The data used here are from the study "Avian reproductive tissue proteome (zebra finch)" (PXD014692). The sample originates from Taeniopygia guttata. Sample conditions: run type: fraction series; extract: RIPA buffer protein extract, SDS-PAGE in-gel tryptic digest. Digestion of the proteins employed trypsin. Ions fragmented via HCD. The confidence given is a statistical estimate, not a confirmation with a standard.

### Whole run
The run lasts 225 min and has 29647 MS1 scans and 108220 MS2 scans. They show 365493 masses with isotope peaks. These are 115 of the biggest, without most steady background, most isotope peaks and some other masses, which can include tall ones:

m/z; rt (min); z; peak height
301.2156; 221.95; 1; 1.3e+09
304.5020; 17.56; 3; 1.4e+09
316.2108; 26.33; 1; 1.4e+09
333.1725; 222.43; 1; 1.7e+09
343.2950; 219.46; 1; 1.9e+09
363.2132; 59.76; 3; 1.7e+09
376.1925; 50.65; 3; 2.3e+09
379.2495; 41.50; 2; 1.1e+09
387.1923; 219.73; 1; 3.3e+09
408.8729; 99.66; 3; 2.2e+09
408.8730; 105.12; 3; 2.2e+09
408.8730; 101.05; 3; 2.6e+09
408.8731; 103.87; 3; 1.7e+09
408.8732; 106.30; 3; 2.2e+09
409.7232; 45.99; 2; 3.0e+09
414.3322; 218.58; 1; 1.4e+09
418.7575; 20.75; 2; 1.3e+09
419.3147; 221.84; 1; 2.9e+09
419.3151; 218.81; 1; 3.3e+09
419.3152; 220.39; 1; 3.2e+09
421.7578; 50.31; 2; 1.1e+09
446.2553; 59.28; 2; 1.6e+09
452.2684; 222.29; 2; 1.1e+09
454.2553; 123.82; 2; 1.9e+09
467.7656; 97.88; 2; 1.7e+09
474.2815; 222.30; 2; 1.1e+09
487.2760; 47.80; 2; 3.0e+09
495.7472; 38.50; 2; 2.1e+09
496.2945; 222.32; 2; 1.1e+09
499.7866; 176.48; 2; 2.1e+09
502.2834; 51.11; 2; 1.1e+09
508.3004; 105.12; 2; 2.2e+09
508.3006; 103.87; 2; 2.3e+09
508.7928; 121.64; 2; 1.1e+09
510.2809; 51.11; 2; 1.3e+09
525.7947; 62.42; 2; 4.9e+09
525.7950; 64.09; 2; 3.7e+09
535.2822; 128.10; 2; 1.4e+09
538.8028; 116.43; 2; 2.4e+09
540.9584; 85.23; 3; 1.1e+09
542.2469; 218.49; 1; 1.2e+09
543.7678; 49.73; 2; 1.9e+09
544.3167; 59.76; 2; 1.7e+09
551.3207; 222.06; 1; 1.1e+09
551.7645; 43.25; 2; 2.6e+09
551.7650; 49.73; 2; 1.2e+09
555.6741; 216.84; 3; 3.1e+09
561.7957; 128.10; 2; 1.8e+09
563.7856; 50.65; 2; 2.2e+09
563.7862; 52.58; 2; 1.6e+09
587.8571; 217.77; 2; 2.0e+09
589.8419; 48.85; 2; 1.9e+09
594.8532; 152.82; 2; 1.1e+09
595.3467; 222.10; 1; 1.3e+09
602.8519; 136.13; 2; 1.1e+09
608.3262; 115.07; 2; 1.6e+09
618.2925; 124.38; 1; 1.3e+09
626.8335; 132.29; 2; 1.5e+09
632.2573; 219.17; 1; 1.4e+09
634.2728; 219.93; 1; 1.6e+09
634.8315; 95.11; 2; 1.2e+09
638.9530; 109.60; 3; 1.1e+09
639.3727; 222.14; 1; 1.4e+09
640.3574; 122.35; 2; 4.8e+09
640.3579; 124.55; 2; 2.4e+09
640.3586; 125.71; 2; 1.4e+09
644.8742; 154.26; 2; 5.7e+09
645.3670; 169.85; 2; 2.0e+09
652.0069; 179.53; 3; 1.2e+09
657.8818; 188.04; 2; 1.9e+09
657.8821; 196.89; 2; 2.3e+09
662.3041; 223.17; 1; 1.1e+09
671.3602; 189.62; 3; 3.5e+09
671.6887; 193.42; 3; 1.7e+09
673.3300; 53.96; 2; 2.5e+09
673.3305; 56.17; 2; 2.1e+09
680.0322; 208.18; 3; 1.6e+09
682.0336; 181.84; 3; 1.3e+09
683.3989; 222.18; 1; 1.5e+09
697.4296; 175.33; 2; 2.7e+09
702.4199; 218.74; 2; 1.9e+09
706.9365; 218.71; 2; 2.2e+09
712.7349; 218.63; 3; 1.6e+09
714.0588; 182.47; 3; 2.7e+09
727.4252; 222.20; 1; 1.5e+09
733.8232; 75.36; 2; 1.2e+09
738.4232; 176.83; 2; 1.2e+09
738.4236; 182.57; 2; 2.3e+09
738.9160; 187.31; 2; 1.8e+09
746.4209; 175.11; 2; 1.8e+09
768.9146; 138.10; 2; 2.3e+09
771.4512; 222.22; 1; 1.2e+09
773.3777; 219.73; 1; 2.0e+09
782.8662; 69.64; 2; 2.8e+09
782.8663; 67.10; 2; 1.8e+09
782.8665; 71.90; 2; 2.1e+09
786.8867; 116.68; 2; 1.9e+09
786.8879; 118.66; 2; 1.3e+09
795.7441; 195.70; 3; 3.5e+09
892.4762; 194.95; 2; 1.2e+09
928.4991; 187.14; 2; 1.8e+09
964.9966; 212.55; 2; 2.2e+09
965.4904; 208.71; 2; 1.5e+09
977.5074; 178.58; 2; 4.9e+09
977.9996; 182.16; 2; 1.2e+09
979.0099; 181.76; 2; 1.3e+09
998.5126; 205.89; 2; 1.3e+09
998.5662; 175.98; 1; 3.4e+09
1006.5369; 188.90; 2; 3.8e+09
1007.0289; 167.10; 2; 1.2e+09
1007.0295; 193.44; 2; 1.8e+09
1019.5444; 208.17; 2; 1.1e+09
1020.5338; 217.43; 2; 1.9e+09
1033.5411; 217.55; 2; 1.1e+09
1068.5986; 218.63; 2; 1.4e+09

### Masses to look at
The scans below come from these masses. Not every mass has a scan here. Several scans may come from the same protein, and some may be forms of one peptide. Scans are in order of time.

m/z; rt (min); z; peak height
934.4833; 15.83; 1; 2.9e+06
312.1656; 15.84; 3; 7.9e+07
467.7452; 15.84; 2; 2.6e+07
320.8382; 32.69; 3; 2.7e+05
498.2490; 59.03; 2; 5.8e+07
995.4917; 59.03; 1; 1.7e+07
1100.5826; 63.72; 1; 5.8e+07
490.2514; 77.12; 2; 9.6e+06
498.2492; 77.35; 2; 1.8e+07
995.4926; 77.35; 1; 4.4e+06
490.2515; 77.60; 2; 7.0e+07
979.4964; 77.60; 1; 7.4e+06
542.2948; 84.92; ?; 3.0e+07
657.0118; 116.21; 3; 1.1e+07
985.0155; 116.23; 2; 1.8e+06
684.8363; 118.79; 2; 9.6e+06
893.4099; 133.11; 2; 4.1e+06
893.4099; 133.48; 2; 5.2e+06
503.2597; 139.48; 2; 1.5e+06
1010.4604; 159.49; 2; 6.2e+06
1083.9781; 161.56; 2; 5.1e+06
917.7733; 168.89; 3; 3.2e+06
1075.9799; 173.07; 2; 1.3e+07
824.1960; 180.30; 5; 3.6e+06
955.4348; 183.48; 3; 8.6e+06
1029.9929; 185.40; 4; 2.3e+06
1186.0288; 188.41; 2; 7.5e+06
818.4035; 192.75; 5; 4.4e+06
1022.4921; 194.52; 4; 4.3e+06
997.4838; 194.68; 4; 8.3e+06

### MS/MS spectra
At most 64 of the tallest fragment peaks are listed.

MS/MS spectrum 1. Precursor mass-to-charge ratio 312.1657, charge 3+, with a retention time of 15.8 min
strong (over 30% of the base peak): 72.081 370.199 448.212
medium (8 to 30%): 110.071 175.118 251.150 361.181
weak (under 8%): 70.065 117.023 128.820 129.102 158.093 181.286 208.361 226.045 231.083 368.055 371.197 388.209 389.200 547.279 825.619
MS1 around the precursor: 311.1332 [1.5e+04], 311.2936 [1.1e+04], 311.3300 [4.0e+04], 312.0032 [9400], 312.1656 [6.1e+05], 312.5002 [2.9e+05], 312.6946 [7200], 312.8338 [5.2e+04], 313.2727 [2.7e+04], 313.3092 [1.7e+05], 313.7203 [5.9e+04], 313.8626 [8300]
Best candidate: HLHVSADR
How sure: 99%
Competing matches: n/a
Identified fragments: 175.118 y1+ | 361.181 y3+ | 448.212 y4+ | 547.279 y5+ | 251.150 b2+ | 388.209 b3+ | 158.093 y1-NH3+ | 370.199 b3-H2O+ | 72.081 imm(V) | 110.071 imm(H)

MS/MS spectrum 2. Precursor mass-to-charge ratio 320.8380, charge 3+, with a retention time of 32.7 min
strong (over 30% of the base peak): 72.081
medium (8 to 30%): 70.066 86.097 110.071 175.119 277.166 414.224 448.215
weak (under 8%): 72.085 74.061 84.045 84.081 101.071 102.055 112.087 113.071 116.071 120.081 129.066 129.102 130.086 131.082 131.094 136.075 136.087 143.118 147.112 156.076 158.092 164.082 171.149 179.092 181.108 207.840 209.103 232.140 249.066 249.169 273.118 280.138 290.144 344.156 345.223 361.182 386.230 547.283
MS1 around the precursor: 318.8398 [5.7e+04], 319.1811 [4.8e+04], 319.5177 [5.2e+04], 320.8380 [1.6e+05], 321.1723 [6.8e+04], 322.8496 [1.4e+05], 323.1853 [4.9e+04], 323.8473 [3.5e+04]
Relative to scan 1, this peptide measures about 26.02 Da heavier. Shared peaks include that scan's y1+, y3+, y4+ and y5+. Moved by the same mass: that scan's b2+ to 277.166, b3+ to 414.224.
Best candidate: [+26.0157]-HLHVSADR
How sure: 90%
Competing matches: n/a
Identified fragments: 175.119 y1+ | 290.144 y2+ | 361.182 y3+ | 448.215 y4+ | 547.283 y5+ | 164.082 b1+ | 277.166 b2+ | 414.224 b3+ | 158.092 y1-NH3+ | 273.118 y2-NH3+ | 344.156 y3-NH3+ | 136.087 a1+ | 249.169 a2+ | 386.230 a3+ | 72.081 imm(V) | 86.097 imm(L/I) | 110.071 imm(H) | 112.087 imm(R-NH3)

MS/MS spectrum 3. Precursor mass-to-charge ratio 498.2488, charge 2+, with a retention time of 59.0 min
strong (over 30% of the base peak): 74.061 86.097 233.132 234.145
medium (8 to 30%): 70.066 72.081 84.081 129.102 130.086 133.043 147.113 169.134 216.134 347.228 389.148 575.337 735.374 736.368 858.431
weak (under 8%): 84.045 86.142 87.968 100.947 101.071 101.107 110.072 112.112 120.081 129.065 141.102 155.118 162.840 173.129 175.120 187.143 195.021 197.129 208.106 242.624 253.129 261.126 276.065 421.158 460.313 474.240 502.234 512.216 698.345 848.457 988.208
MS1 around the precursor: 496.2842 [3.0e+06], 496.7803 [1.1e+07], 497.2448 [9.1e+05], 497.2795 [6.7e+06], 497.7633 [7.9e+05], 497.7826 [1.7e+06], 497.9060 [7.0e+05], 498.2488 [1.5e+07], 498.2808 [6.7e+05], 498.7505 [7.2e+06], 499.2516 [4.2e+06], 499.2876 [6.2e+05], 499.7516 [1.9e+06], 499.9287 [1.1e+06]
Best candidate: M[+15.9949]LC[+57.0215]DLISK
How sure: 99%
Competing matches: n/a
Identified fragments: 147.113 y1+ | 234.145 y2+ | 347.228 y3+ | 460.313 y4+ | 575.337 y5+ | 735.374 y6+ | 848.457 y7+ | 261.126 b2+ | 421.158 b3+ | 129.102 y1-H2O+ | 130.086 y1-NH3+ | 216.134 y2-H2O+ | 197.129 b2-CH4SO+ | 233.132 a2+ | 276.065 internal-C[+57.0215]D | 389.148 internal-LC[+57.0215]D | 502.234 internal-LC[+57.0215]DL | 84.081 imm(K-NH3) | 86.097 imm(L/I) | 101.107 imm(K) | 133.043 imm(C(cam))

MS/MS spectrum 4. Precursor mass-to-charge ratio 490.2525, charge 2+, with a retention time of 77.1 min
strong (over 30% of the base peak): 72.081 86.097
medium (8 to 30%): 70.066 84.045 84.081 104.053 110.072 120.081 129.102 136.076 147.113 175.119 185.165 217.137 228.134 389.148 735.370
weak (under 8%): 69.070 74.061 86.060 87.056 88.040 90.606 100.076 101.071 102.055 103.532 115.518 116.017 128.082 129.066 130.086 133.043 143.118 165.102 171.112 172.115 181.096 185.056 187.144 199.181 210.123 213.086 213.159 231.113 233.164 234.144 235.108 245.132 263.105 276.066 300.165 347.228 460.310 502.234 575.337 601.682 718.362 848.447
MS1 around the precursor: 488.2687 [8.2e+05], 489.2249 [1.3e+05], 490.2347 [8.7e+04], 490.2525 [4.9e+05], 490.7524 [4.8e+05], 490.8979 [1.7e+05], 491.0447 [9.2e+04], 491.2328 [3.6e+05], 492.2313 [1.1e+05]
Compared with scan 3, this peptide measures about 15.99 Da lighter. Recurring here: scan 3's y1+, y2+, y3+, y4+, y5+, y6+ and y7+. Moved by the same mass: scan 3's b2+ to 245.132.
Best candidate: MLC[+57.0215]DLISK
How sure: 99%
Competing matches: n/a
Identified fragments: 147.113 y1+ | 234.144 y2+ | 347.228 y3+ | 460.310 y4+ | 575.337 y5+ | 735.370 y6+ | 848.447 y7+ | 245.132 b2+ | 129.102 y1-H2O+ | 130.086 y1-NH3+ | 217.137 a2+ | 389.148 internal-LC[+57.0215]D | 502.234 internal-LC[+57.0215]DL | 84.081 imm(K-NH3) | 86.097 imm(L/I) | 88.040 imm(D) | 104.053 imm(M) | 133.043 imm(C(cam))

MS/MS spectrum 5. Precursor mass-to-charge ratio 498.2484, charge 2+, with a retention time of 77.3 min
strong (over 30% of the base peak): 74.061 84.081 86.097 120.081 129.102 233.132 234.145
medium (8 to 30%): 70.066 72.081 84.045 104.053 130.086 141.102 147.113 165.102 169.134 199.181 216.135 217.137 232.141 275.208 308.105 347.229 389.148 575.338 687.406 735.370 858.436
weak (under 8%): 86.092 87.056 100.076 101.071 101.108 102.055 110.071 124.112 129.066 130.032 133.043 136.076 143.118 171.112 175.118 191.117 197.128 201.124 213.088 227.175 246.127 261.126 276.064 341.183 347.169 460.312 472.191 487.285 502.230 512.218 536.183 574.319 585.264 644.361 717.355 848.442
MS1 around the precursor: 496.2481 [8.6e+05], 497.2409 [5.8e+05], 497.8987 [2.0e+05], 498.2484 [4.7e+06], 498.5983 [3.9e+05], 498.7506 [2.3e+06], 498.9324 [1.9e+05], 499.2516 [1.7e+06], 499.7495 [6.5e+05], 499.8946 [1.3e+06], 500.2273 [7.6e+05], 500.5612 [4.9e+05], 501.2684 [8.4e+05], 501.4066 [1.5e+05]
Same precursor as scan 3, but 18 min later. Shared peaks include scan 3's b2+, y1+, y2+, y3+, y4+, y5+ and y6+.
Best candidate: M[+15.9949]LC[+57.0215]DLISK
How sure: 99%
Competing matches: n/a
Identified fragments: 147.113 y1+ | 234.145 y2+ | 347.229 y3+ | 460.312 y4+ | 575.338 y5+ | 735.370 y6+ | 261.126 b2+ | 536.183 b4+ | 129.102 y1-H2O+ | 130.086 y1-NH3+ | 216.135 y2-H2O+ | 717.355 y6-H2O+ | 197.128 b2-CH4SO+ | 233.132 a2+ | 199.181 internal-LI-CO | 201.124 internal-IS | 227.175 internal-LI | 276.064 internal-C[+57.0215]D | 389.148 internal-LC[+57.0215]D | 502.230 internal-LC[+57.0215]DL | 84.081 imm(K-NH3) | 86.097 imm(L/I) | 101.108 imm(K) | 104.053 imm(M) | 133.043 imm(C(cam))

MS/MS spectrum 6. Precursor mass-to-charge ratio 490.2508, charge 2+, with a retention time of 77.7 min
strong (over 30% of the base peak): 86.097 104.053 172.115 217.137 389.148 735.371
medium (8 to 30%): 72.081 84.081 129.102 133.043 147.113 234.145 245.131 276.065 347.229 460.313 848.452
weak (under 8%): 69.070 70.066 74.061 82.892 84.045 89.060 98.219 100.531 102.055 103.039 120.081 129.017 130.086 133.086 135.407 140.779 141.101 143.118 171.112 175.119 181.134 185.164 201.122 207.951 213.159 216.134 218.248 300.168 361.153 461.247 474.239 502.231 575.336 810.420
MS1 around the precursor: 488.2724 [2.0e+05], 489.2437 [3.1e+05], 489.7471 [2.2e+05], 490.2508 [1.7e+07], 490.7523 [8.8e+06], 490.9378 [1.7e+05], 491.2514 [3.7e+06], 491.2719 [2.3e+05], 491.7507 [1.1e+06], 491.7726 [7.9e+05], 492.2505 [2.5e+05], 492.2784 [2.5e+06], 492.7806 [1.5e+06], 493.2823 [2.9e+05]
Same precursor as scan 4. Shared peaks include scan 4's b2+, y1+, y2+, y3+, y4+, y5+, y6+ and y7+.
Best candidate: MLC[+57.0215]DLISK
How sure: 99%
Competing matches: n/a
Identified fragments: 147.113 y1+ | 234.145 y2+ | 347.229 y3+ | 460.313 y4+ | 575.336 y5+ | 735.371 y6+ | 848.452 y7+ | 245.131 b2+ | 129.102 y1-H2O+ | 130.086 y1-NH3+ | 216.134 y2-H2O+ | 217.137 a2+ | 201.122 internal-IS | 276.065 internal-C[+57.0215]D | 389.148 internal-LC[+57.0215]D | 502.231 internal-LC[+57.0215]DL | 84.081 imm(K-NH3) | 86.097 imm(L/I) | 104.053 imm(M) | 133.043 imm(C(cam))

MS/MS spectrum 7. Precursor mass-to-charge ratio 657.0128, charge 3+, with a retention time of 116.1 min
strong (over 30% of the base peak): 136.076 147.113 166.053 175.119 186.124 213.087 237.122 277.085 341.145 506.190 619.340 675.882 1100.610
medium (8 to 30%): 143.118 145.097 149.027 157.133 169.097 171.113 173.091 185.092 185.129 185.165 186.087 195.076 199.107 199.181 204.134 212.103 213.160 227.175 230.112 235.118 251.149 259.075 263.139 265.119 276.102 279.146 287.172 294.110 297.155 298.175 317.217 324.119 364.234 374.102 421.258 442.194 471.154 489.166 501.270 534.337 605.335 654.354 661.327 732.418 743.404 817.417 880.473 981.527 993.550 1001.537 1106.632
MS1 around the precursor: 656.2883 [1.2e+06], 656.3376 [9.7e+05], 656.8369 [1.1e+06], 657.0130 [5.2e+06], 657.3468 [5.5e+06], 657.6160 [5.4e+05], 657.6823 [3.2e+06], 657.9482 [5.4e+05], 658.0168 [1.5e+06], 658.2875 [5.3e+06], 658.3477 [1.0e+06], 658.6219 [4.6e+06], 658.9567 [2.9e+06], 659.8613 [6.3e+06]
Best candidate: ATGKPAQYIAVHIIPDQM[+15.9949]
How sure: 99%
Competing matches: n/a
Identified fragments: 166.053 y1+ | 294.110 y2+ | 506.190 y4+ | 173.091 b2+ | 230.112 b3+ | 654.354 b7+ | 817.417 b8+ | 1001.537 b10+ | 501.270 b10++ | 1100.610 b11+ | 619.340 b12++ | 675.882 b13++ | 732.418 b14++ | 276.102 y2-H2O+ | 277.085 y2-NH3+ | 442.194 y4-CH4SO+ | 489.166 y4-NH3+ | 212.103 b3-H2O+ | 145.097 a2+ | 287.172 internal-TGK | 297.155 internal-PAQ | 341.145 internal-PDQ | 364.234 internal-HII | 136.076 imm(Y)

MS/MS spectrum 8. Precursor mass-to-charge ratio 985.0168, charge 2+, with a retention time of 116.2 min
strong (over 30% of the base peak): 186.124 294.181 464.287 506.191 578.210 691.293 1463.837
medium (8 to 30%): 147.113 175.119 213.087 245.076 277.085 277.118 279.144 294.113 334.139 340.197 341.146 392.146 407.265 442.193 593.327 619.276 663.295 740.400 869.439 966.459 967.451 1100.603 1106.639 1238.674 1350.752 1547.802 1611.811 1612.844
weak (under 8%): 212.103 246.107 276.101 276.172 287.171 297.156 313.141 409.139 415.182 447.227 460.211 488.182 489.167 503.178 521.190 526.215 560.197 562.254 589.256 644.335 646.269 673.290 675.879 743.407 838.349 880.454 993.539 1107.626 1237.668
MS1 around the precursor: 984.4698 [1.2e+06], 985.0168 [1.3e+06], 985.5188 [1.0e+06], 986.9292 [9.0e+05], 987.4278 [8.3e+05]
Same neutral mass as scan 7, at another charge and at about the same time. Shared peaks include scan 7's b11+, b13++, y2+ and y4+.
Best candidate: ATGKPAQYIAVHIIPDQM[+15.9949]
How sure: 90%
Competing matches: n/a
Identified fragments: 294.113 y2+ | 409.139 y3+ | 506.191 y4+ | 619.276 y5+ | 1611.811 y14+ | 1100.603 b11+ | 1237.668 b12+ | 1350.752 b13+ | 675.879 b13++ | 1463.837 b14+ | 276.101 y2-H2O+ | 277.085 y2-NH3+ | 442.193 y4-CH4SO+ | 488.182 y4-H2O+ | 489.167 y4-NH3+ | 212.103 b3-H2O+ | 340.197 b4-H2O+ | 287.171 internal-TGK | 297.156 internal-PAQ | 341.146 internal-PDQ | 644.335 internal-PAQYIA | 1238.674 b12+ isotope

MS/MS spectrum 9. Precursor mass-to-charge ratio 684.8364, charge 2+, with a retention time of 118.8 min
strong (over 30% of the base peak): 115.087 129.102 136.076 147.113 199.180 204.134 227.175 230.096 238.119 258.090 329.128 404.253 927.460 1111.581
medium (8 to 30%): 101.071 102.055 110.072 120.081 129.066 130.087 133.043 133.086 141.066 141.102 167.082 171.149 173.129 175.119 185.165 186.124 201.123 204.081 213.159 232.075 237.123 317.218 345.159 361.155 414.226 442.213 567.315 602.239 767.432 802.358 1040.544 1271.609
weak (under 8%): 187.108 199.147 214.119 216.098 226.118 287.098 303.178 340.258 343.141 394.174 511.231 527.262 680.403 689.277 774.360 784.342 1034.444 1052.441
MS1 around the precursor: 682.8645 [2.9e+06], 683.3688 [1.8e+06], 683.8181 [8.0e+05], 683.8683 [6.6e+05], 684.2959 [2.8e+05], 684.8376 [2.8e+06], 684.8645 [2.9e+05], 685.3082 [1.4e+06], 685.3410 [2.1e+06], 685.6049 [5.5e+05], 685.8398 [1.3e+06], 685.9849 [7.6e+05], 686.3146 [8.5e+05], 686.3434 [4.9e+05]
Best candidate: PC[+57.0215]ALC[+57.0215]SLYSIGK
How sure: 99%
Competing matches: n/a
Identified fragments: 147.113 y1+ | 204.134 y2+ | 317.218 y3+ | 404.253 y4+ | 567.315 y5+ | 680.403 y6+ | 767.432 y7+ | 927.460 y8+ | 1040.544 y9+ | 1111.581 y10+ | 1271.609 y11+ | 258.090 b2+ | 329.128 b3+ | 442.213 b4+ | 602.239 b5+ | 689.277 b6+ | 802.358 b7+ | 129.102 y1-H2O+ | 130.087 y1-NH3+ | 186.124 y2-H2O+ | 187.108 y2-NH3+ | 784.342 b7-H2O+ | 1034.444 b9-H2O+ | 230.096 a2+ | 774.360 a7+ | 173.129 internal-SL-CO | 201.123 internal-SL | 204.081 internal-C[+57.0215]A-CO | 232.075 internal-C[+57.0215]A | 343.141 internal-LC[+57.0215]S-H2O | 345.159 internal-C[+57.0215]AL | 361.155 internal-LC[+57.0215]S | 133.043 imm(C(cam)) | 136.076 imm(Y)

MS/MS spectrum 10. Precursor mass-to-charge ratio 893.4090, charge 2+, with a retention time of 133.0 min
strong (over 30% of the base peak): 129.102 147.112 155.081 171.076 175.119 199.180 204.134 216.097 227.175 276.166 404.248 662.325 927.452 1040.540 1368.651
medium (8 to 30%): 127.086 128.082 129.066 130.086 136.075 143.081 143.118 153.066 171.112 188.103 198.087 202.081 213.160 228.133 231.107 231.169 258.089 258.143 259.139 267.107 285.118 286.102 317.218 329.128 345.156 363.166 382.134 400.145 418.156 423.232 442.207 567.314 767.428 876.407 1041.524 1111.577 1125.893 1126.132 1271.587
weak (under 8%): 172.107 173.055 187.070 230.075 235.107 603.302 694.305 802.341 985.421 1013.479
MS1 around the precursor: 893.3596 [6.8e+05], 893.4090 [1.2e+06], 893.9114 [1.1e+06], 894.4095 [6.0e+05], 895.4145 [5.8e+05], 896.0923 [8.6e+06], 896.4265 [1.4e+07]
Compared with scan 9, the neutral mass is about 417.15 Da heavier. The peaks in common include that scan's y2+, y3+, y4+, y5+, y7+, y8+, y9+ and y10+.
Best candidate: GGSTDPC[+57.0215]ALC[+57.0215]SLYSIGK
How sure: 99%
Competing matches: n/a
Identified fragments: 147.112 y1+ | 204.134 y2+ | 317.218 y3+ | 404.248 y4+ | 567.314 y5+ | 767.428 y7+ | 927.452 y8+ | 1040.540 y9+ | 1111.577 y10+ | 1368.651 y12+ | 202.081 b3+ | 418.156 b5+ | 129.102 y1-H2O+ | 130.086 y1-NH3+ | 285.118 b4-H2O+ | 400.145 b5-H2O+ | 258.143 internal-SIG | 329.128 internal-PC[+57.0215]A | 345.156 internal-C[+57.0215]AL | 442.207 internal-PC[+57.0215]AL | 136.075 imm(Y)

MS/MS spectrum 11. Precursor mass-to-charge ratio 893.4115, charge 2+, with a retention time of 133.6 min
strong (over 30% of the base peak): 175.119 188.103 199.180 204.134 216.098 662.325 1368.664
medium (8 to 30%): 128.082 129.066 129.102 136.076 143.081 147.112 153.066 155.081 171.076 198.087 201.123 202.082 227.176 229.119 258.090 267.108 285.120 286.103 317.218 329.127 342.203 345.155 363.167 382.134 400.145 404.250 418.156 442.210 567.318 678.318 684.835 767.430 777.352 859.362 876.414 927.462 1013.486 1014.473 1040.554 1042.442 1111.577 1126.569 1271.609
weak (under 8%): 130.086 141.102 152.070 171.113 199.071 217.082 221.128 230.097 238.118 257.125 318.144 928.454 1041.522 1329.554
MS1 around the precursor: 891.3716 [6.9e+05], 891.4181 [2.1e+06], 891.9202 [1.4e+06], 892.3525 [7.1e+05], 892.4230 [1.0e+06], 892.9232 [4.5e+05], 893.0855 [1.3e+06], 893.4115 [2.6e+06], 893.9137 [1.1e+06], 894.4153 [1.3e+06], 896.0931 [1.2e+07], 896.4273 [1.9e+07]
Same precursor as scan 10. The peaks in common include that scan's y3+, y4+, y5+, y7+, y8+, y9+, y10+ and y12+.
Best candidate: GGSTDPC[+57.0215]ALC[+57.0215]SLYSIGK
How sure: 99%
Competing matches: n/a
Identified fragments: 147.112 y1+ | 204.134 y2+ | 317.218 y3+ | 404.250 y4+ | 567.318 y5+ | 767.430 y7+ | 927.462 y8+ | 1040.554 y9+ | 1111.577 y10+ | 1271.609 y11+ | 1368.664 y12+ | 684.835 y12++ | 202.082 b3+ | 418.156 b5+ | 859.362 b9+ | 129.102 y1-H2O+ | 130.086 y1-NH3+ | 285.120 b4-H2O+ | 400.145 b5-H2O+ | 329.127 internal-PC[+57.0215]A | 442.210 internal-PC[+57.0215]AL | 136.076 imm(Y)

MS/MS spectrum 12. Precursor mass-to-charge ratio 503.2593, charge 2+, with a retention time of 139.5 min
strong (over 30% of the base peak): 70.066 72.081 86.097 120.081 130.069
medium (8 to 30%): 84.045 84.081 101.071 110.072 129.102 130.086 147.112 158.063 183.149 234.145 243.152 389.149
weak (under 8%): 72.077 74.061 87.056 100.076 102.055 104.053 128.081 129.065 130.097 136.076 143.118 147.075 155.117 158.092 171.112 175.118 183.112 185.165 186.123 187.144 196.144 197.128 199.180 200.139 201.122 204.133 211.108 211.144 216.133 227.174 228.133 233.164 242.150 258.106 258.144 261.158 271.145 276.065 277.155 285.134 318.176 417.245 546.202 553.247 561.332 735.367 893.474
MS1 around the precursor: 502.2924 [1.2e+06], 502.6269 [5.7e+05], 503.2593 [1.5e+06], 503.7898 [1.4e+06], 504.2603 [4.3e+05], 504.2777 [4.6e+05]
Against scan 4, the neutral mass is about 26.01 Da heavier. The peaks in common include scan 4's y1+, y2+ and y6+. Moved by the same mass: that scan's b2+ to 271.145.
Best candidate: [+26.0157]-MLC[+57.0215]DLISK
How sure: 65%
Competing matches: other (35%)
Identified fragments: 147.112 y1+ | 234.145 y2+ | 735.367 y6+ | 158.063 b1+ | 271.145 b2+ | 546.202 b4+ | 129.102 y1-H2O+ | 130.086 y1-NH3+ | 216.133 y2-H2O+ | 130.069 a1+ | 243.152 a2+ | 389.149 internal-LC[+57.0215]D | 84.081 imm(K-NH3) | 86.097 imm(L/I) | 104.053 imm(M)

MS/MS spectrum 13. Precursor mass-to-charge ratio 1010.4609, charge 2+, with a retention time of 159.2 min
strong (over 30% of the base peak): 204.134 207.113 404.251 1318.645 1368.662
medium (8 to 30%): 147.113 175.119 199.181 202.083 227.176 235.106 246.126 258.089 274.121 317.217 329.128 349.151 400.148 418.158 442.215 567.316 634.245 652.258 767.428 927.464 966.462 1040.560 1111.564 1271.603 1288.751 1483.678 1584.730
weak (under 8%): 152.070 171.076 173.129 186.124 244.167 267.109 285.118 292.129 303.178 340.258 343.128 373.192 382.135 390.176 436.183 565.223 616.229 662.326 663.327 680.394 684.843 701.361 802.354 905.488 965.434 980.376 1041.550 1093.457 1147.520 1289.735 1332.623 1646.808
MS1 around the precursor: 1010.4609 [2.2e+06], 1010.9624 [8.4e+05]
Relative to scan 11, this peptide measures about 234.10 Da heavier. Shared peaks include scan 11's y5+, y7+, y8+, y9+, y10+, y11+, y12+ and y12++. Moved by the same mass: that scan's b3+ to 436.183 (b5+ here), b5+ to 652.258 (b7+ here), b9+ to 1093.457 (b11+ here).
Best candidate: SFGGSTDPC[+57.0215]ALC[+57.0215]SLYSIGK
How sure: 99%
Competing matches: n/a
Identified fragments: 147.113 y1+ | 204.134 y2+ | 317.217 y3+ | 404.251 y4+ | 567.316 y5+ | 680.394 y6+ | 767.428 y7+ | 927.464 y8+ | 1040.560 y9+ | 1111.564 y10+ | 1271.603 y11+ | 1368.662 y12+ | 684.843 y12++ | 1483.678 y13+ | 1584.730 y14+ | 235.106 b2+ | 292.129 b3+ | 349.151 b4+ | 436.183 b5+ | 652.258 b7+ | 980.376 b10+ | 1093.457 b11+ | 186.124 y2-H2O+ | 274.121 b3-H2O+ | 634.245 b7-H2O+ | 207.113 a2+ | 202.083 internal-GGS | 258.089 internal-PC[+57.0215] | 329.128 internal-PC[+57.0215]A

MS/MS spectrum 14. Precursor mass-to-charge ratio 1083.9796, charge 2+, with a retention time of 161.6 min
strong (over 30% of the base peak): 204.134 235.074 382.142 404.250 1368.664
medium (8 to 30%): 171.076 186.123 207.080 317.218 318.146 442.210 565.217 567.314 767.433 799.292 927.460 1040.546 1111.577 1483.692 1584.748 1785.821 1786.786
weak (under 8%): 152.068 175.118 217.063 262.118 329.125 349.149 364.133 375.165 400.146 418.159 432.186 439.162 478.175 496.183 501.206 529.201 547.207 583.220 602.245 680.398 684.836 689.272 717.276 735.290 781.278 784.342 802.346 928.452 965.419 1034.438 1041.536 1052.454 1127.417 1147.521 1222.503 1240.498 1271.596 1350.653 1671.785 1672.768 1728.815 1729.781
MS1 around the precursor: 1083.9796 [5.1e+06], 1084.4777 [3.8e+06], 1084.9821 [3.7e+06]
Compared with scan 13, the neutral mass is about 147.04 Da heavier. Shared peaks include scan 13's y7+, y8+, y9+, y10+, y12+, y12++, y13+ and y14+. Shifted by that mass: that scan's b2+ to 382.142 (b3+ here), b3+ to 439.162 (b4+ here), b4+ to 496.183 (b5+ here), b5+ to 583.220 (b6+ here), b7+ to 799.292 (b8+ here).
Best candidate: M[+15.9949]SFGGSTDPC[+57.0215]ALC[+57.0215]SLYSIGK
How sure: 99%
Competing matches: n/a
Identified fragments: 204.134 y2+ | 317.218 y3+ | 404.250 y4+ | 567.314 y5+ | 680.398 y6+ | 767.433 y7+ | 927.460 y8+ | 1040.546 y9+ | 1111.577 y10+ | 1368.664 y12+ | 684.836 y12++ | 1483.692 y13+ | 1584.748 y14+ | 1671.785 y15+ | 1785.821 y17+ | 235.074 b2+ | 382.142 b3+ | 439.162 b4+ | 496.183 b5+ | 583.220 b6+ | 799.292 b8+ | 1127.417 b11+ | 1240.498 b12+ | 186.123 y2-H2O+ | 1350.653 y12-H2O+ | 171.076 b2-CH4SO+ | 217.063 b2-H2O+ | 318.146 b3-CH4SO+ | 364.133 b3-H2O+ | 375.165 b4-CH4SO+ | 432.186 b5-CH4SO+ | 478.175 b5-H2O+ | 735.290 b8-CH4SO+ | 781.278 b8-H2O+ | 207.080 a2+ | 262.118 internal-FGG | 329.125 internal-PC[+57.0215]A | 349.149 internal-SFGG | 442.210 internal-PC[+57.0215]AL | 602.245 internal-PC[+57.0215]ALC[+57.0215] | 689.272 internal-PC[+57.0215]ALC[+57.0215]S

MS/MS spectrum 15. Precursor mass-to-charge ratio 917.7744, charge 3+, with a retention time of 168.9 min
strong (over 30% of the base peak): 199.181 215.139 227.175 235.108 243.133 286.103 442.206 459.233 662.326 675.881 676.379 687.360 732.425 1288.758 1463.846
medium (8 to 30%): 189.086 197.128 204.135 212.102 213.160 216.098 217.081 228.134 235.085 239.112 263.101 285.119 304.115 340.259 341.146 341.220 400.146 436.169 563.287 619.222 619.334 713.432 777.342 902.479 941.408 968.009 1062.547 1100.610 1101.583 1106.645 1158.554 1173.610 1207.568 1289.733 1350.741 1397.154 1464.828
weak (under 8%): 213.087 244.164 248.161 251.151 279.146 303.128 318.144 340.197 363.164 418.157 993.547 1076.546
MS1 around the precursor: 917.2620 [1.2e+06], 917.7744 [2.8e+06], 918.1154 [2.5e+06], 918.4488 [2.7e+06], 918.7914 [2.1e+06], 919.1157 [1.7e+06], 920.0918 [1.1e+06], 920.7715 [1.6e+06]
Compared with scan 8, this peptide measures about 782.28 Da heavier. Shared peaks include scan 8's b11+, b13+, b13++ and b14+.
Best candidate: ATGKPAQYIAVHIIPDQMM[+15.9949]SFGGSTD
How sure: 85%
Competing matches: other (15%)
Identified fragments: 436.169 y5+ | 228.134 b5++ | 1100.610 b11+ | 619.334 b12++ | 1350.741 b13+ | 675.881 b13++ | 1463.846 b14+ | 732.425 b14++ | 902.479 b17++ | 968.009 b18++ | 217.081 y2-H2O+ | 304.115 y3-H2O+ | 418.157 y5-H2O+ | 212.102 b3-H2O+ | 340.197 b4-H2O+ | 1076.546 b20-NH3++ | 303.128 internal-GGST | 341.146 internal-PDQ | 363.164 internal-AQY | 619.222 internal-PDQMM[+15.9949] | 676.379 b13++ isotope

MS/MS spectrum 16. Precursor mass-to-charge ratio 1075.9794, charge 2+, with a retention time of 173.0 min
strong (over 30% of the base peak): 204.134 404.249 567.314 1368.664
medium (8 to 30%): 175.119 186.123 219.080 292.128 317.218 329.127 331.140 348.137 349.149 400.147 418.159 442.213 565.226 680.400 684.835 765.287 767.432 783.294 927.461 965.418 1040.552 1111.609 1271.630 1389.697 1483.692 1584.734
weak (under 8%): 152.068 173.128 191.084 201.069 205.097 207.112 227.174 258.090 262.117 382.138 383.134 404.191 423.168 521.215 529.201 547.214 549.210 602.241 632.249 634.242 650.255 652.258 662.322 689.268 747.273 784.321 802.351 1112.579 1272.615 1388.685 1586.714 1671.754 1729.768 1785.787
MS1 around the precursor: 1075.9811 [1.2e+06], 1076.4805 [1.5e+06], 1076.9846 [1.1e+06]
Relative to scan 14, the neutral mass is about 16.00 Da lighter. Recurring here: scan 14's y7+, y8+, y9+, y12+, y12++, y13+, y14+ and y15+. Moved by the same mass: scan 14's b2+ to 219.080, b4+ to 423.168, b8+ to 783.294.
Best candidate: MSFGGSTDPC[+57.0215]ALC[+57.0215]SLYSIGK
How sure: 99%
Competing matches: n/a
Identified fragments: 204.134 y2+ | 317.218 y3+ | 404.249 y4+ | 567.314 y5+ | 680.400 y6+ | 767.432 y7+ | 927.461 y8+ | 1040.552 y9+ | 1368.664 y12+ | 684.835 y12++ | 1483.692 y13+ | 1584.734 y14+ | 1671.754 y15+ | 219.080 b2+ | 423.168 b4+ | 783.294 b8+ | 186.123 y2-H2O+ | 201.069 b2-H2O+ | 348.137 b3-H2O+ | 549.210 b6-H2O+ | 650.255 b7-H2O+ | 765.287 b8-H2O+ | 191.084 a2+ | 205.097 internal-FG | 258.090 internal-PC[+57.0215] | 262.117 internal-FGG | 292.128 internal-SFG | 329.127 internal-PC[+57.0215]A | 349.149 internal-SFGG | 442.213 internal-PC[+57.0215]AL | 602.241 internal-PC[+57.0215]ALC[+57.0215]

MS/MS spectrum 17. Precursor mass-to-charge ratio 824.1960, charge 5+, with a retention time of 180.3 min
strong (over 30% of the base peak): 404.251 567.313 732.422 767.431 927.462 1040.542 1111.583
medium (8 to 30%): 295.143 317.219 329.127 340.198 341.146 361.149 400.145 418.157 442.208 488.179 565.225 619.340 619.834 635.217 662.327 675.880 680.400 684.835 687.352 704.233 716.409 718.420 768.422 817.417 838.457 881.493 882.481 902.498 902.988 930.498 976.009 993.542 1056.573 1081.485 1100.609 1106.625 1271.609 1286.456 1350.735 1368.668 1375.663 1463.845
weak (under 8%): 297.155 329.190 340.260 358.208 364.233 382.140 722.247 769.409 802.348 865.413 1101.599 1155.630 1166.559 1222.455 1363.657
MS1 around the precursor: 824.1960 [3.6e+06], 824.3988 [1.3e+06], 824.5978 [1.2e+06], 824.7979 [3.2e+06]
Compared with scan 15, this peptide measures about 1365.64 Da heavier. The peaks in common include that scan's b11+, b12++, b13+, b13++, b14+, b14++ and b17++.
Best candidate: ATGKPAQYIAVHIIPDQM[+15.9949]M[+15.9949]SFGGSTDPC[+57.0215]ALC[+57.0215]SLYSIGK
How sure: 99%
Competing matches: n/a
Identified fragments: 317.219 y3+ | 404.251 y4+ | 567.313 y5+ | 680.400 y6+ | 767.431 y7+ | 927.462 y8+ | 1040.542 y9+ | 1111.583 y10+ | 1271.609 y11+ | 1368.668 y12+ | 684.835 y12++ | 358.208 b4+ | 817.417 b8+ | 930.498 b9+ | 1100.609 b11+ | 619.340 b12++ | 1350.735 b13+ | 675.880 b13++ | 1463.845 b14+ | 732.422 b14++ | 838.457 b16++ | 902.498 b17++ | 976.009 b18++ | 340.198 b4-H2O+ | 297.155 internal-PAQ | 329.127 internal-PC[+57.0215]A | 341.146 internal-PDQ | 364.233 internal-HII | 382.140 internal-M[+15.9949]SF | 488.179 internal-PDQM[+15.9949] | 635.217 internal-PDQM[+15.9949]M[+15.9949] | 722.247 internal-PDQM[+15.9949]M[+15.9949]S

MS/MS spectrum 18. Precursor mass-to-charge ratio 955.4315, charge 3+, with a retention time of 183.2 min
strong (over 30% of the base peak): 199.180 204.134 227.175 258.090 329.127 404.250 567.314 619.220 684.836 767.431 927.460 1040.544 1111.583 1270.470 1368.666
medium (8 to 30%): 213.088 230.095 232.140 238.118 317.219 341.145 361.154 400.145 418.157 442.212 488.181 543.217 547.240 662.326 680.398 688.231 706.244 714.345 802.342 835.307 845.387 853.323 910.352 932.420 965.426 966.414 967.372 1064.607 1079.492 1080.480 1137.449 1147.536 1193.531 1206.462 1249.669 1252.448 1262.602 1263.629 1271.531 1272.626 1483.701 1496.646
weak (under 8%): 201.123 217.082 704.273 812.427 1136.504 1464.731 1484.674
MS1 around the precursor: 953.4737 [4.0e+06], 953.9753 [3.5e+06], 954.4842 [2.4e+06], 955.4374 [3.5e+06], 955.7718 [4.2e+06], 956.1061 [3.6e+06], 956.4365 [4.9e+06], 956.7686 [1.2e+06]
Relative to scan 14, this peptide measures about 697.33 Da heavier. Recurring here: that scan's y6+, y7+, y8+, y9+, y10+, y12+, y12++ and y13+. Moved by the same mass: that scan's b2+ to 932.420 (b8+ here), b3+ to 1079.492 (b9+ here), b4+ to 1136.504 (b10+ here), b5+ to 1193.531 (b11+ here), b8+ to 1496.646 (b14+ here).
Best candidate: IIPDQM[+15.9949]MSFGGSTDPC[+57.0215]ALC[+57.0215]SLYSIGK
How sure: 80%
Competing matches: IIPDQMM[+15.9949]SFGGSTDPC[+57.0215]ALC[+57.0215]SLYSIGK (15%)
The site of the modification is ambiguous.
Identified fragments for the first candidate: 204.134 y2+ | 317.219 y3+ | 404.250 y4+ | 680.398 y6+ | 767.431 y7+ | 927.460 y8+ | 1040.544 y9+ | 1111.583 y10+ | 1368.666 y12+ | 684.836 y12++ | 1483.701 y13+ | 227.175 b2+ | 567.314 b5+ | 714.345 b6+ | 845.387 b7+ | 932.420 b8+ | 1079.492 b9+ | 1136.504 b10+ | 1193.531 b11+ | 1496.646 b14+ | 199.180 a2+ | 201.123 internal-SL | 213.088 internal-PD | 217.082 internal-TD | 230.095 internal-PC[+57.0215]-CO | 258.090 internal-PC[+57.0215] | 329.127 internal-PC[+57.0215]A | 341.145 internal-PDQ | 361.154 internal-LC[+57.0215]S | 442.212 internal-PC[+57.0215]AL | 488.181 internal-PDQM[+15.9949] | 619.220 internal-PDQM[+15.9949]M

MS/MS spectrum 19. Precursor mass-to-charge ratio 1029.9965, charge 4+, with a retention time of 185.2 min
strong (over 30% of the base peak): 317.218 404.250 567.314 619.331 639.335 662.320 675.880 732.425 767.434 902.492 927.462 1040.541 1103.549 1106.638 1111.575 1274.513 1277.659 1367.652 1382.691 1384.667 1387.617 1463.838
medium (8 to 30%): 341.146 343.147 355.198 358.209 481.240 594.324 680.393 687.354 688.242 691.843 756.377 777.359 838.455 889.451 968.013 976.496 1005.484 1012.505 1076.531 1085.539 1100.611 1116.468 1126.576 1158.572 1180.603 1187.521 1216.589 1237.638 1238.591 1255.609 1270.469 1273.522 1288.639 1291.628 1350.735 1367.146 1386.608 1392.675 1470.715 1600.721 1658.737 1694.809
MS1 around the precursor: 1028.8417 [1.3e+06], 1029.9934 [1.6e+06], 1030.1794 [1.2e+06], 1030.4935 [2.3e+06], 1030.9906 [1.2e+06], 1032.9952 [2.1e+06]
The same neutral mass as scan 17, at another charge, but 5 min later. The peaks in common include that scan's y3+, y4+, y5+, y6+, y7+, y8+, y9+ and y10+.
Best candidate: ATGKPAQYIAVHIIPDQM[+15.9949]M[+15.9949]SFGGSTDPC[+57.0215]ALC[+57.0215]SLYSIGK
How sure: 55%
Competing matches: ATGKPAQYIAVHIIPDQMM[+15.9949]SFGGSTDP[+15.9949]C[+57.0215]ALC[+57.0215]SLYSIGK (30%); other (15%)
The site of the modification is ambiguous.
Identified fragments for the first candidate: 317.218 y3+ | 404.250 y4+ | 567.314 y5+ | 680.393 y6+ | 767.434 y7+ | 927.462 y8+ | 1040.541 y9+ | 1111.575 y10+ | 358.209 b4+ | 1100.611 b11+ | 619.331 b12++ | 1350.735 b13+ | 675.880 b13++ | 1463.838 b14+ | 732.425 b14++ | 838.455 b16++ | 902.492 b17++ | 1238.591 b34+++ | 341.146 internal-PDQ

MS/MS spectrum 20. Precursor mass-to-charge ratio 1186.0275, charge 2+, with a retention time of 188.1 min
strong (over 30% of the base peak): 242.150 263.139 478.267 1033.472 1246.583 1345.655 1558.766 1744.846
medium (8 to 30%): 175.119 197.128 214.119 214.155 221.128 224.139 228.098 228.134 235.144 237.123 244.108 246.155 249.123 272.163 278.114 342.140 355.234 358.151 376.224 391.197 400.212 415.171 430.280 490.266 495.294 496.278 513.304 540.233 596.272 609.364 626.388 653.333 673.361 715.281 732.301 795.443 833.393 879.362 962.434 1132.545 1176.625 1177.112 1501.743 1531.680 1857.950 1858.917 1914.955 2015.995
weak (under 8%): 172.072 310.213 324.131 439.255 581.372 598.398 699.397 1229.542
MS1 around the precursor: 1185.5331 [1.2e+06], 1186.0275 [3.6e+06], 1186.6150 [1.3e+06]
Best candidate: VYINYFDM[+15.9949]NAANVGWNGSTFA via the M+1 peak
How sure: 75%
Competing matches: VYINYFDM[+15.9949]NAANVGWN[+0.9840]GSTFA (5%); other (20%)
The extra dalton could be deamidation or an isotope peak.
Identified fragments for the first candidate: 237.123 y2+ | 596.272 y6+ | 263.139 b2+ | 376.224 b3+ | 490.266 b4+ | 653.333 b5+ | 1531.680 b13+ | 1229.542 b10-H2O+ | 235.144 a2+

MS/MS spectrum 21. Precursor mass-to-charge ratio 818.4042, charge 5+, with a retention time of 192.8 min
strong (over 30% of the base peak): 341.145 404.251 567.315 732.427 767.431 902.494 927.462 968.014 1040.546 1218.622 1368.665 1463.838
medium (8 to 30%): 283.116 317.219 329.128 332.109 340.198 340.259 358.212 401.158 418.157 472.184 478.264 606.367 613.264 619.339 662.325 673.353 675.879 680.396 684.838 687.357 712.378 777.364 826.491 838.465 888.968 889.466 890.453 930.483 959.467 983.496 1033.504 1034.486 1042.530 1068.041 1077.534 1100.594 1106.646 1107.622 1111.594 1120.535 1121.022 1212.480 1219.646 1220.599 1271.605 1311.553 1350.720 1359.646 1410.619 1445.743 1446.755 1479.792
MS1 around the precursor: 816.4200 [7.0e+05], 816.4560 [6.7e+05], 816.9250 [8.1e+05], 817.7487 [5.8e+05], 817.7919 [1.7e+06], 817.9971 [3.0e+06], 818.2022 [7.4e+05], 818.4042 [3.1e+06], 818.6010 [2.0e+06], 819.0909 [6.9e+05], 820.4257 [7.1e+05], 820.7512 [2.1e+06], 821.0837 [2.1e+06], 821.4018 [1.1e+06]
Best candidate: ATGKPAQYIAVHIIPDQMMSFGGSTDPC[+57.0215]ALC[+57.0215]SLYSIGK via the M+3 peak
How sure: 90%
Competing matches: n/a
Identified fragments: 317.219 y3+ | 404.251 y4+ | 567.315 y5+ | 680.396 y6+ | 767.431 y7+ | 927.462 y8+ | 1040.546 y9+ | 1111.594 y10+ | 1271.605 y11+ | 1368.665 y12+ | 684.838 y12++ | 358.212 b4+ | 619.339 b12++ | 675.879 b13++ | 1463.838 b14+ | 732.427 b14++ | 838.465 b16++ | 902.494 b17++ | 968.014 b18++ | 340.198 b4-H2O+ | 1068.041 b20-H2O++ | 329.128 internal-PC[+57.0215]A | 341.145 internal-PDQ | 472.184 internal-PDQM

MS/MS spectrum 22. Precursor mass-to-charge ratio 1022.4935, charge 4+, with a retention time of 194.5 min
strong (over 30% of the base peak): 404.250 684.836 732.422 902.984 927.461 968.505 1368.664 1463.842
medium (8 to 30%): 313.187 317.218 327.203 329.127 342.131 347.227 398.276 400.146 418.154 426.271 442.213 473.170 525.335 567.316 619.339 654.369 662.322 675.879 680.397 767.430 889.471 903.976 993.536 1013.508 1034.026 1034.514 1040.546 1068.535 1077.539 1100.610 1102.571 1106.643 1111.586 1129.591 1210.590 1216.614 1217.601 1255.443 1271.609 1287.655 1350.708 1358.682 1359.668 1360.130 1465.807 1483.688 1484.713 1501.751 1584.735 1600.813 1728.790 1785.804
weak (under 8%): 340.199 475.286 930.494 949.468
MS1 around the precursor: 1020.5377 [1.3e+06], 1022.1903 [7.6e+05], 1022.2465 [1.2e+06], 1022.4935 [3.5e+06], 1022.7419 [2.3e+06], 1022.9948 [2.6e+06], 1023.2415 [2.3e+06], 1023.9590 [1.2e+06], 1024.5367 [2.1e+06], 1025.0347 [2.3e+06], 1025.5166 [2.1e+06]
Best candidate: ATGKPAQYIAVHIIPDQ[+0.9840]MMSFGGSTDPC[+57.0215]ALC[+57.0215]SLYSIGK via the M+1 peak
How sure: 90%
Competing matches: n/a
Identified fragments: 317.218 y3+ | 404.250 y4+ | 567.316 y5+ | 680.397 y6+ | 767.430 y7+ | 927.461 y8+ | 1040.546 y9+ | 1111.586 y10+ | 1271.609 y11+ | 1368.664 y12+ | 684.836 y12++ | 1483.688 y13+ | 1584.735 y14+ | 1728.790 y16+ | 1785.804 y17+ | 930.494 b9+ | 1100.610 b11+ | 619.339 b12++ | 675.879 b13++ | 1463.842 b14+ | 732.422 b14++ | 902.984 b17++ | 968.505 b18++ | 1034.026 b19++ | 1077.539 b20++ | 340.199 b4-H2O+ | 1068.535 b20-H2O++ | 329.127 internal-PC[+57.0215]A | 342.131 internal-PDQ[+0.9840] | 442.213 internal-PC[+57.0215]AL | 473.170 internal-PDQ[+0.9840]M

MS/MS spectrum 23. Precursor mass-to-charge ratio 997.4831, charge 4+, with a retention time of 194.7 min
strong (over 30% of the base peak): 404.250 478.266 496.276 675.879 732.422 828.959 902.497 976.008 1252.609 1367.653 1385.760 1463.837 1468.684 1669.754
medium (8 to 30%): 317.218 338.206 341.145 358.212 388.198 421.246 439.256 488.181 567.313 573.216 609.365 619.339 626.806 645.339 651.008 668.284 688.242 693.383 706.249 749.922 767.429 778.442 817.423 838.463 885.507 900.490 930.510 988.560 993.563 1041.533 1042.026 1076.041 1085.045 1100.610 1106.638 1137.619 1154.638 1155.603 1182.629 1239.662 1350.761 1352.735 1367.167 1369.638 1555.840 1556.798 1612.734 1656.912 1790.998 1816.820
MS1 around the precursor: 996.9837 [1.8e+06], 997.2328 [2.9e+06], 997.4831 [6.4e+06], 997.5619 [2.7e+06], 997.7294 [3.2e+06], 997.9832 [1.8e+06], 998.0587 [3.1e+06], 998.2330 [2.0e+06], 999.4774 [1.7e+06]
Compared with scan 17, the neutral mass is about 130.04 Da lighter. Shared peaks include scan 17's b14++, b16++, b17++, b18++, y3+, y4+, y5+ and y7+.
Best candidate: ATGKPAQYIAVHIIPDQM[+15.9949]MSFGGSTDPCALCSLYSIGK
How sure: 80%
Competing matches: ATGKPAQYIAVHIIPDQMM[+15.9949]SFGGSTDPCALCSLYSIGK (5%)
The site of the modification is ambiguous.
Identified fragments for the first candidate: 317.218 y3+ | 404.250 y4+ | 567.313 y5+ | 767.429 y7+ | 1369.638 y13+ | 358.212 b4+ | 817.423 b8+ | 930.510 b9+ | 1100.610 b11+ | 619.339 b12++ | 1350.761 b13+ | 675.879 b13++ | 1463.837 b14+ | 732.422 b14++ | 838.463 b16++ | 902.497 b17++ | 976.008 b18++ | 651.008 b18+++ | 1041.533 b19++ | 1085.045 b20++ | 1367.167 b26++ | 1076.041 b20-H2O++ | 341.145 internal-PDQ | 439.256 internal-IIPD | 488.181 internal-PDQM[+15.9949] | 706.249 internal-PDQM[+15.9949]MS | 1042.026 b19++ isotope

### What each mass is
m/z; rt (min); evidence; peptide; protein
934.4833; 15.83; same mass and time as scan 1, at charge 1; HLHVSADR; Macrophage migration inhibitory factor (B5FYD1)
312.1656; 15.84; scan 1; HLHVSADR; Macrophage migration inhibitory factor (B5FYD1)
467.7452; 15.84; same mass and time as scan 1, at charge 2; HLHVSADR; Macrophage migration inhibitory factor (B5FYD1)
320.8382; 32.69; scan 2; [+26.0157]-HLHVSADR; Macrophage migration inhibitory factor (B5FYD1)
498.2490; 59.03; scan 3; M[+15.9949]LC[+57.0215]DLISK; Macrophage migration inhibitory factor (B5FYD1)
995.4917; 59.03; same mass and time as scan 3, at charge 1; M[+15.9949]LC[+57.0215]DLISK; Macrophage migration inhibitory factor (B5FYD1)
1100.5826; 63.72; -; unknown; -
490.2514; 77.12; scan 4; MLC[+57.0215]DLISK; Macrophage migration inhibitory factor (B5FYD1)
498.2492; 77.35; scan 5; M[+15.9949]LC[+57.0215]DLISK; Macrophage migration inhibitory factor (B5FYD1)
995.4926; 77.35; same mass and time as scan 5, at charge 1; M[+15.9949]LC[+57.0215]DLISK; Macrophage migration inhibitory factor (B5FYD1)
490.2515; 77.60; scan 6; MLC[+57.0215]DLISK; Macrophage migration inhibitory factor (B5FYD1)
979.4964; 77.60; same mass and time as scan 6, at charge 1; MLC[+57.0215]DLISK; Macrophage migration inhibitory factor (B5FYD1)
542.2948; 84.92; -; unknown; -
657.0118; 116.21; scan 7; ATGKPAQYIAVHIIPDQM[+15.9949]; Macrophage migration inhibitory factor (B5FYD1)
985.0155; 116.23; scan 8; ATGKPAQYIAVHIIPDQM[+15.9949]; Macrophage migration inhibitory factor (B5FYD1)
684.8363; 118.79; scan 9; PC[+57.0215]ALC[+57.0215]SLYSIGK; Macrophage migration inhibitory factor (B5FYD1)
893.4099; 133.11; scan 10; GGSTDPC[+57.0215]ALC[+57.0215]SLYSIGK; Macrophage migration inhibitory factor (B5FYD1)
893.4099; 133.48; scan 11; GGSTDPC[+57.0215]ALC[+57.0215]SLYSIGK; Macrophage migration inhibitory factor (B5FYD1)
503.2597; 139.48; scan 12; [+26.0157]-MLC[+57.0215]DLISK (uncertain); Macrophage migration inhibitory factor (B5FYD1), if the peptide is right
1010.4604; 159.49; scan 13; SFGGSTDPC[+57.0215]ALC[+57.0215]SLYSIGK; Macrophage migration inhibitory factor (B5FYD1)
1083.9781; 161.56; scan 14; M[+15.9949]SFGGSTDPC[+57.0215]ALC[+57.0215]SLYSIGK; Macrophage migration inhibitory factor (B5FYD1)
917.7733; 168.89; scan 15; ATGKPAQYIAVHIIPDQMM[+15.9949]SFGGSTD; Macrophage migration inhibitory factor (B5FYD1)
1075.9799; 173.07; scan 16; MSFGGSTDPC[+57.0215]ALC[+57.0215]SLYSIGK; Macrophage migration inhibitory factor (B5FYD1)
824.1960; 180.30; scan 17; ATGKPAQYIAVHIIPDQM[+15.9949]M[+15.9949]SFGGSTDPC[+57.0215]ALC[+57.0215]SLYSIGK; Macrophage migration inhibitory factor (B5FYD1)
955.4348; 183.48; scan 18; IIPDQM[+15.9949]MSFGGSTDPC[+57.0215]ALC[+57.0215]SLYSIGK (site uncertain); Macrophage migration inhibitory factor (B5FYD1)
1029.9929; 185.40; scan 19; ATGKPAQYIAVHIIPDQM[+15.9949]M[+15.9949]SFGGSTDPC[+57.0215]ALC[+57.0215]SLYSIGK (site uncertain); Macrophage migration inhibitory factor (B5FYD1)
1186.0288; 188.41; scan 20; VYINYFDM[+15.9949]NAANVGWNGSTFA via the M+1 peak (uncertain); Macrophage migration inhibitory factor (B5FYD1), if the peptide is right
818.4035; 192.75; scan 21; ATGKPAQYIAVHIIPDQMMSFGGSTDPC[+57.0215]ALC[+57.0215]SLYSIGK via the M+3 peak; Macrophage migration inhibitory factor (B5FYD1)
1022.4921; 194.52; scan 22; ATGKPAQYIAVHIIPDQ[+0.9840]MMSFGGSTDPC[+57.0215]ALC[+57.0215]SLYSIGK via the M+1 peak; Macrophage migration inhibitory factor (B5FYD1)
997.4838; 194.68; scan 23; ATGKPAQYIAVHIIPDQM[+15.9949]MSFGGSTDPCALCSLYSIGK (site uncertain); Macrophage migration inhibitory factor (B5FYD1)

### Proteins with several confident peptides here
- Scans 1, 2, 3, 4, 5, 6, 7, 8, 9, 10, 11, 13, 14, 15, 16, 17, 18, 19, 21, 22 and 23: 10 peptides of Macrophage migration inhibitory factor (B5FYD1). These scans cover residues 30-67 and 79-94 of its 115 residues. Scans 12 and 20 may belong here too.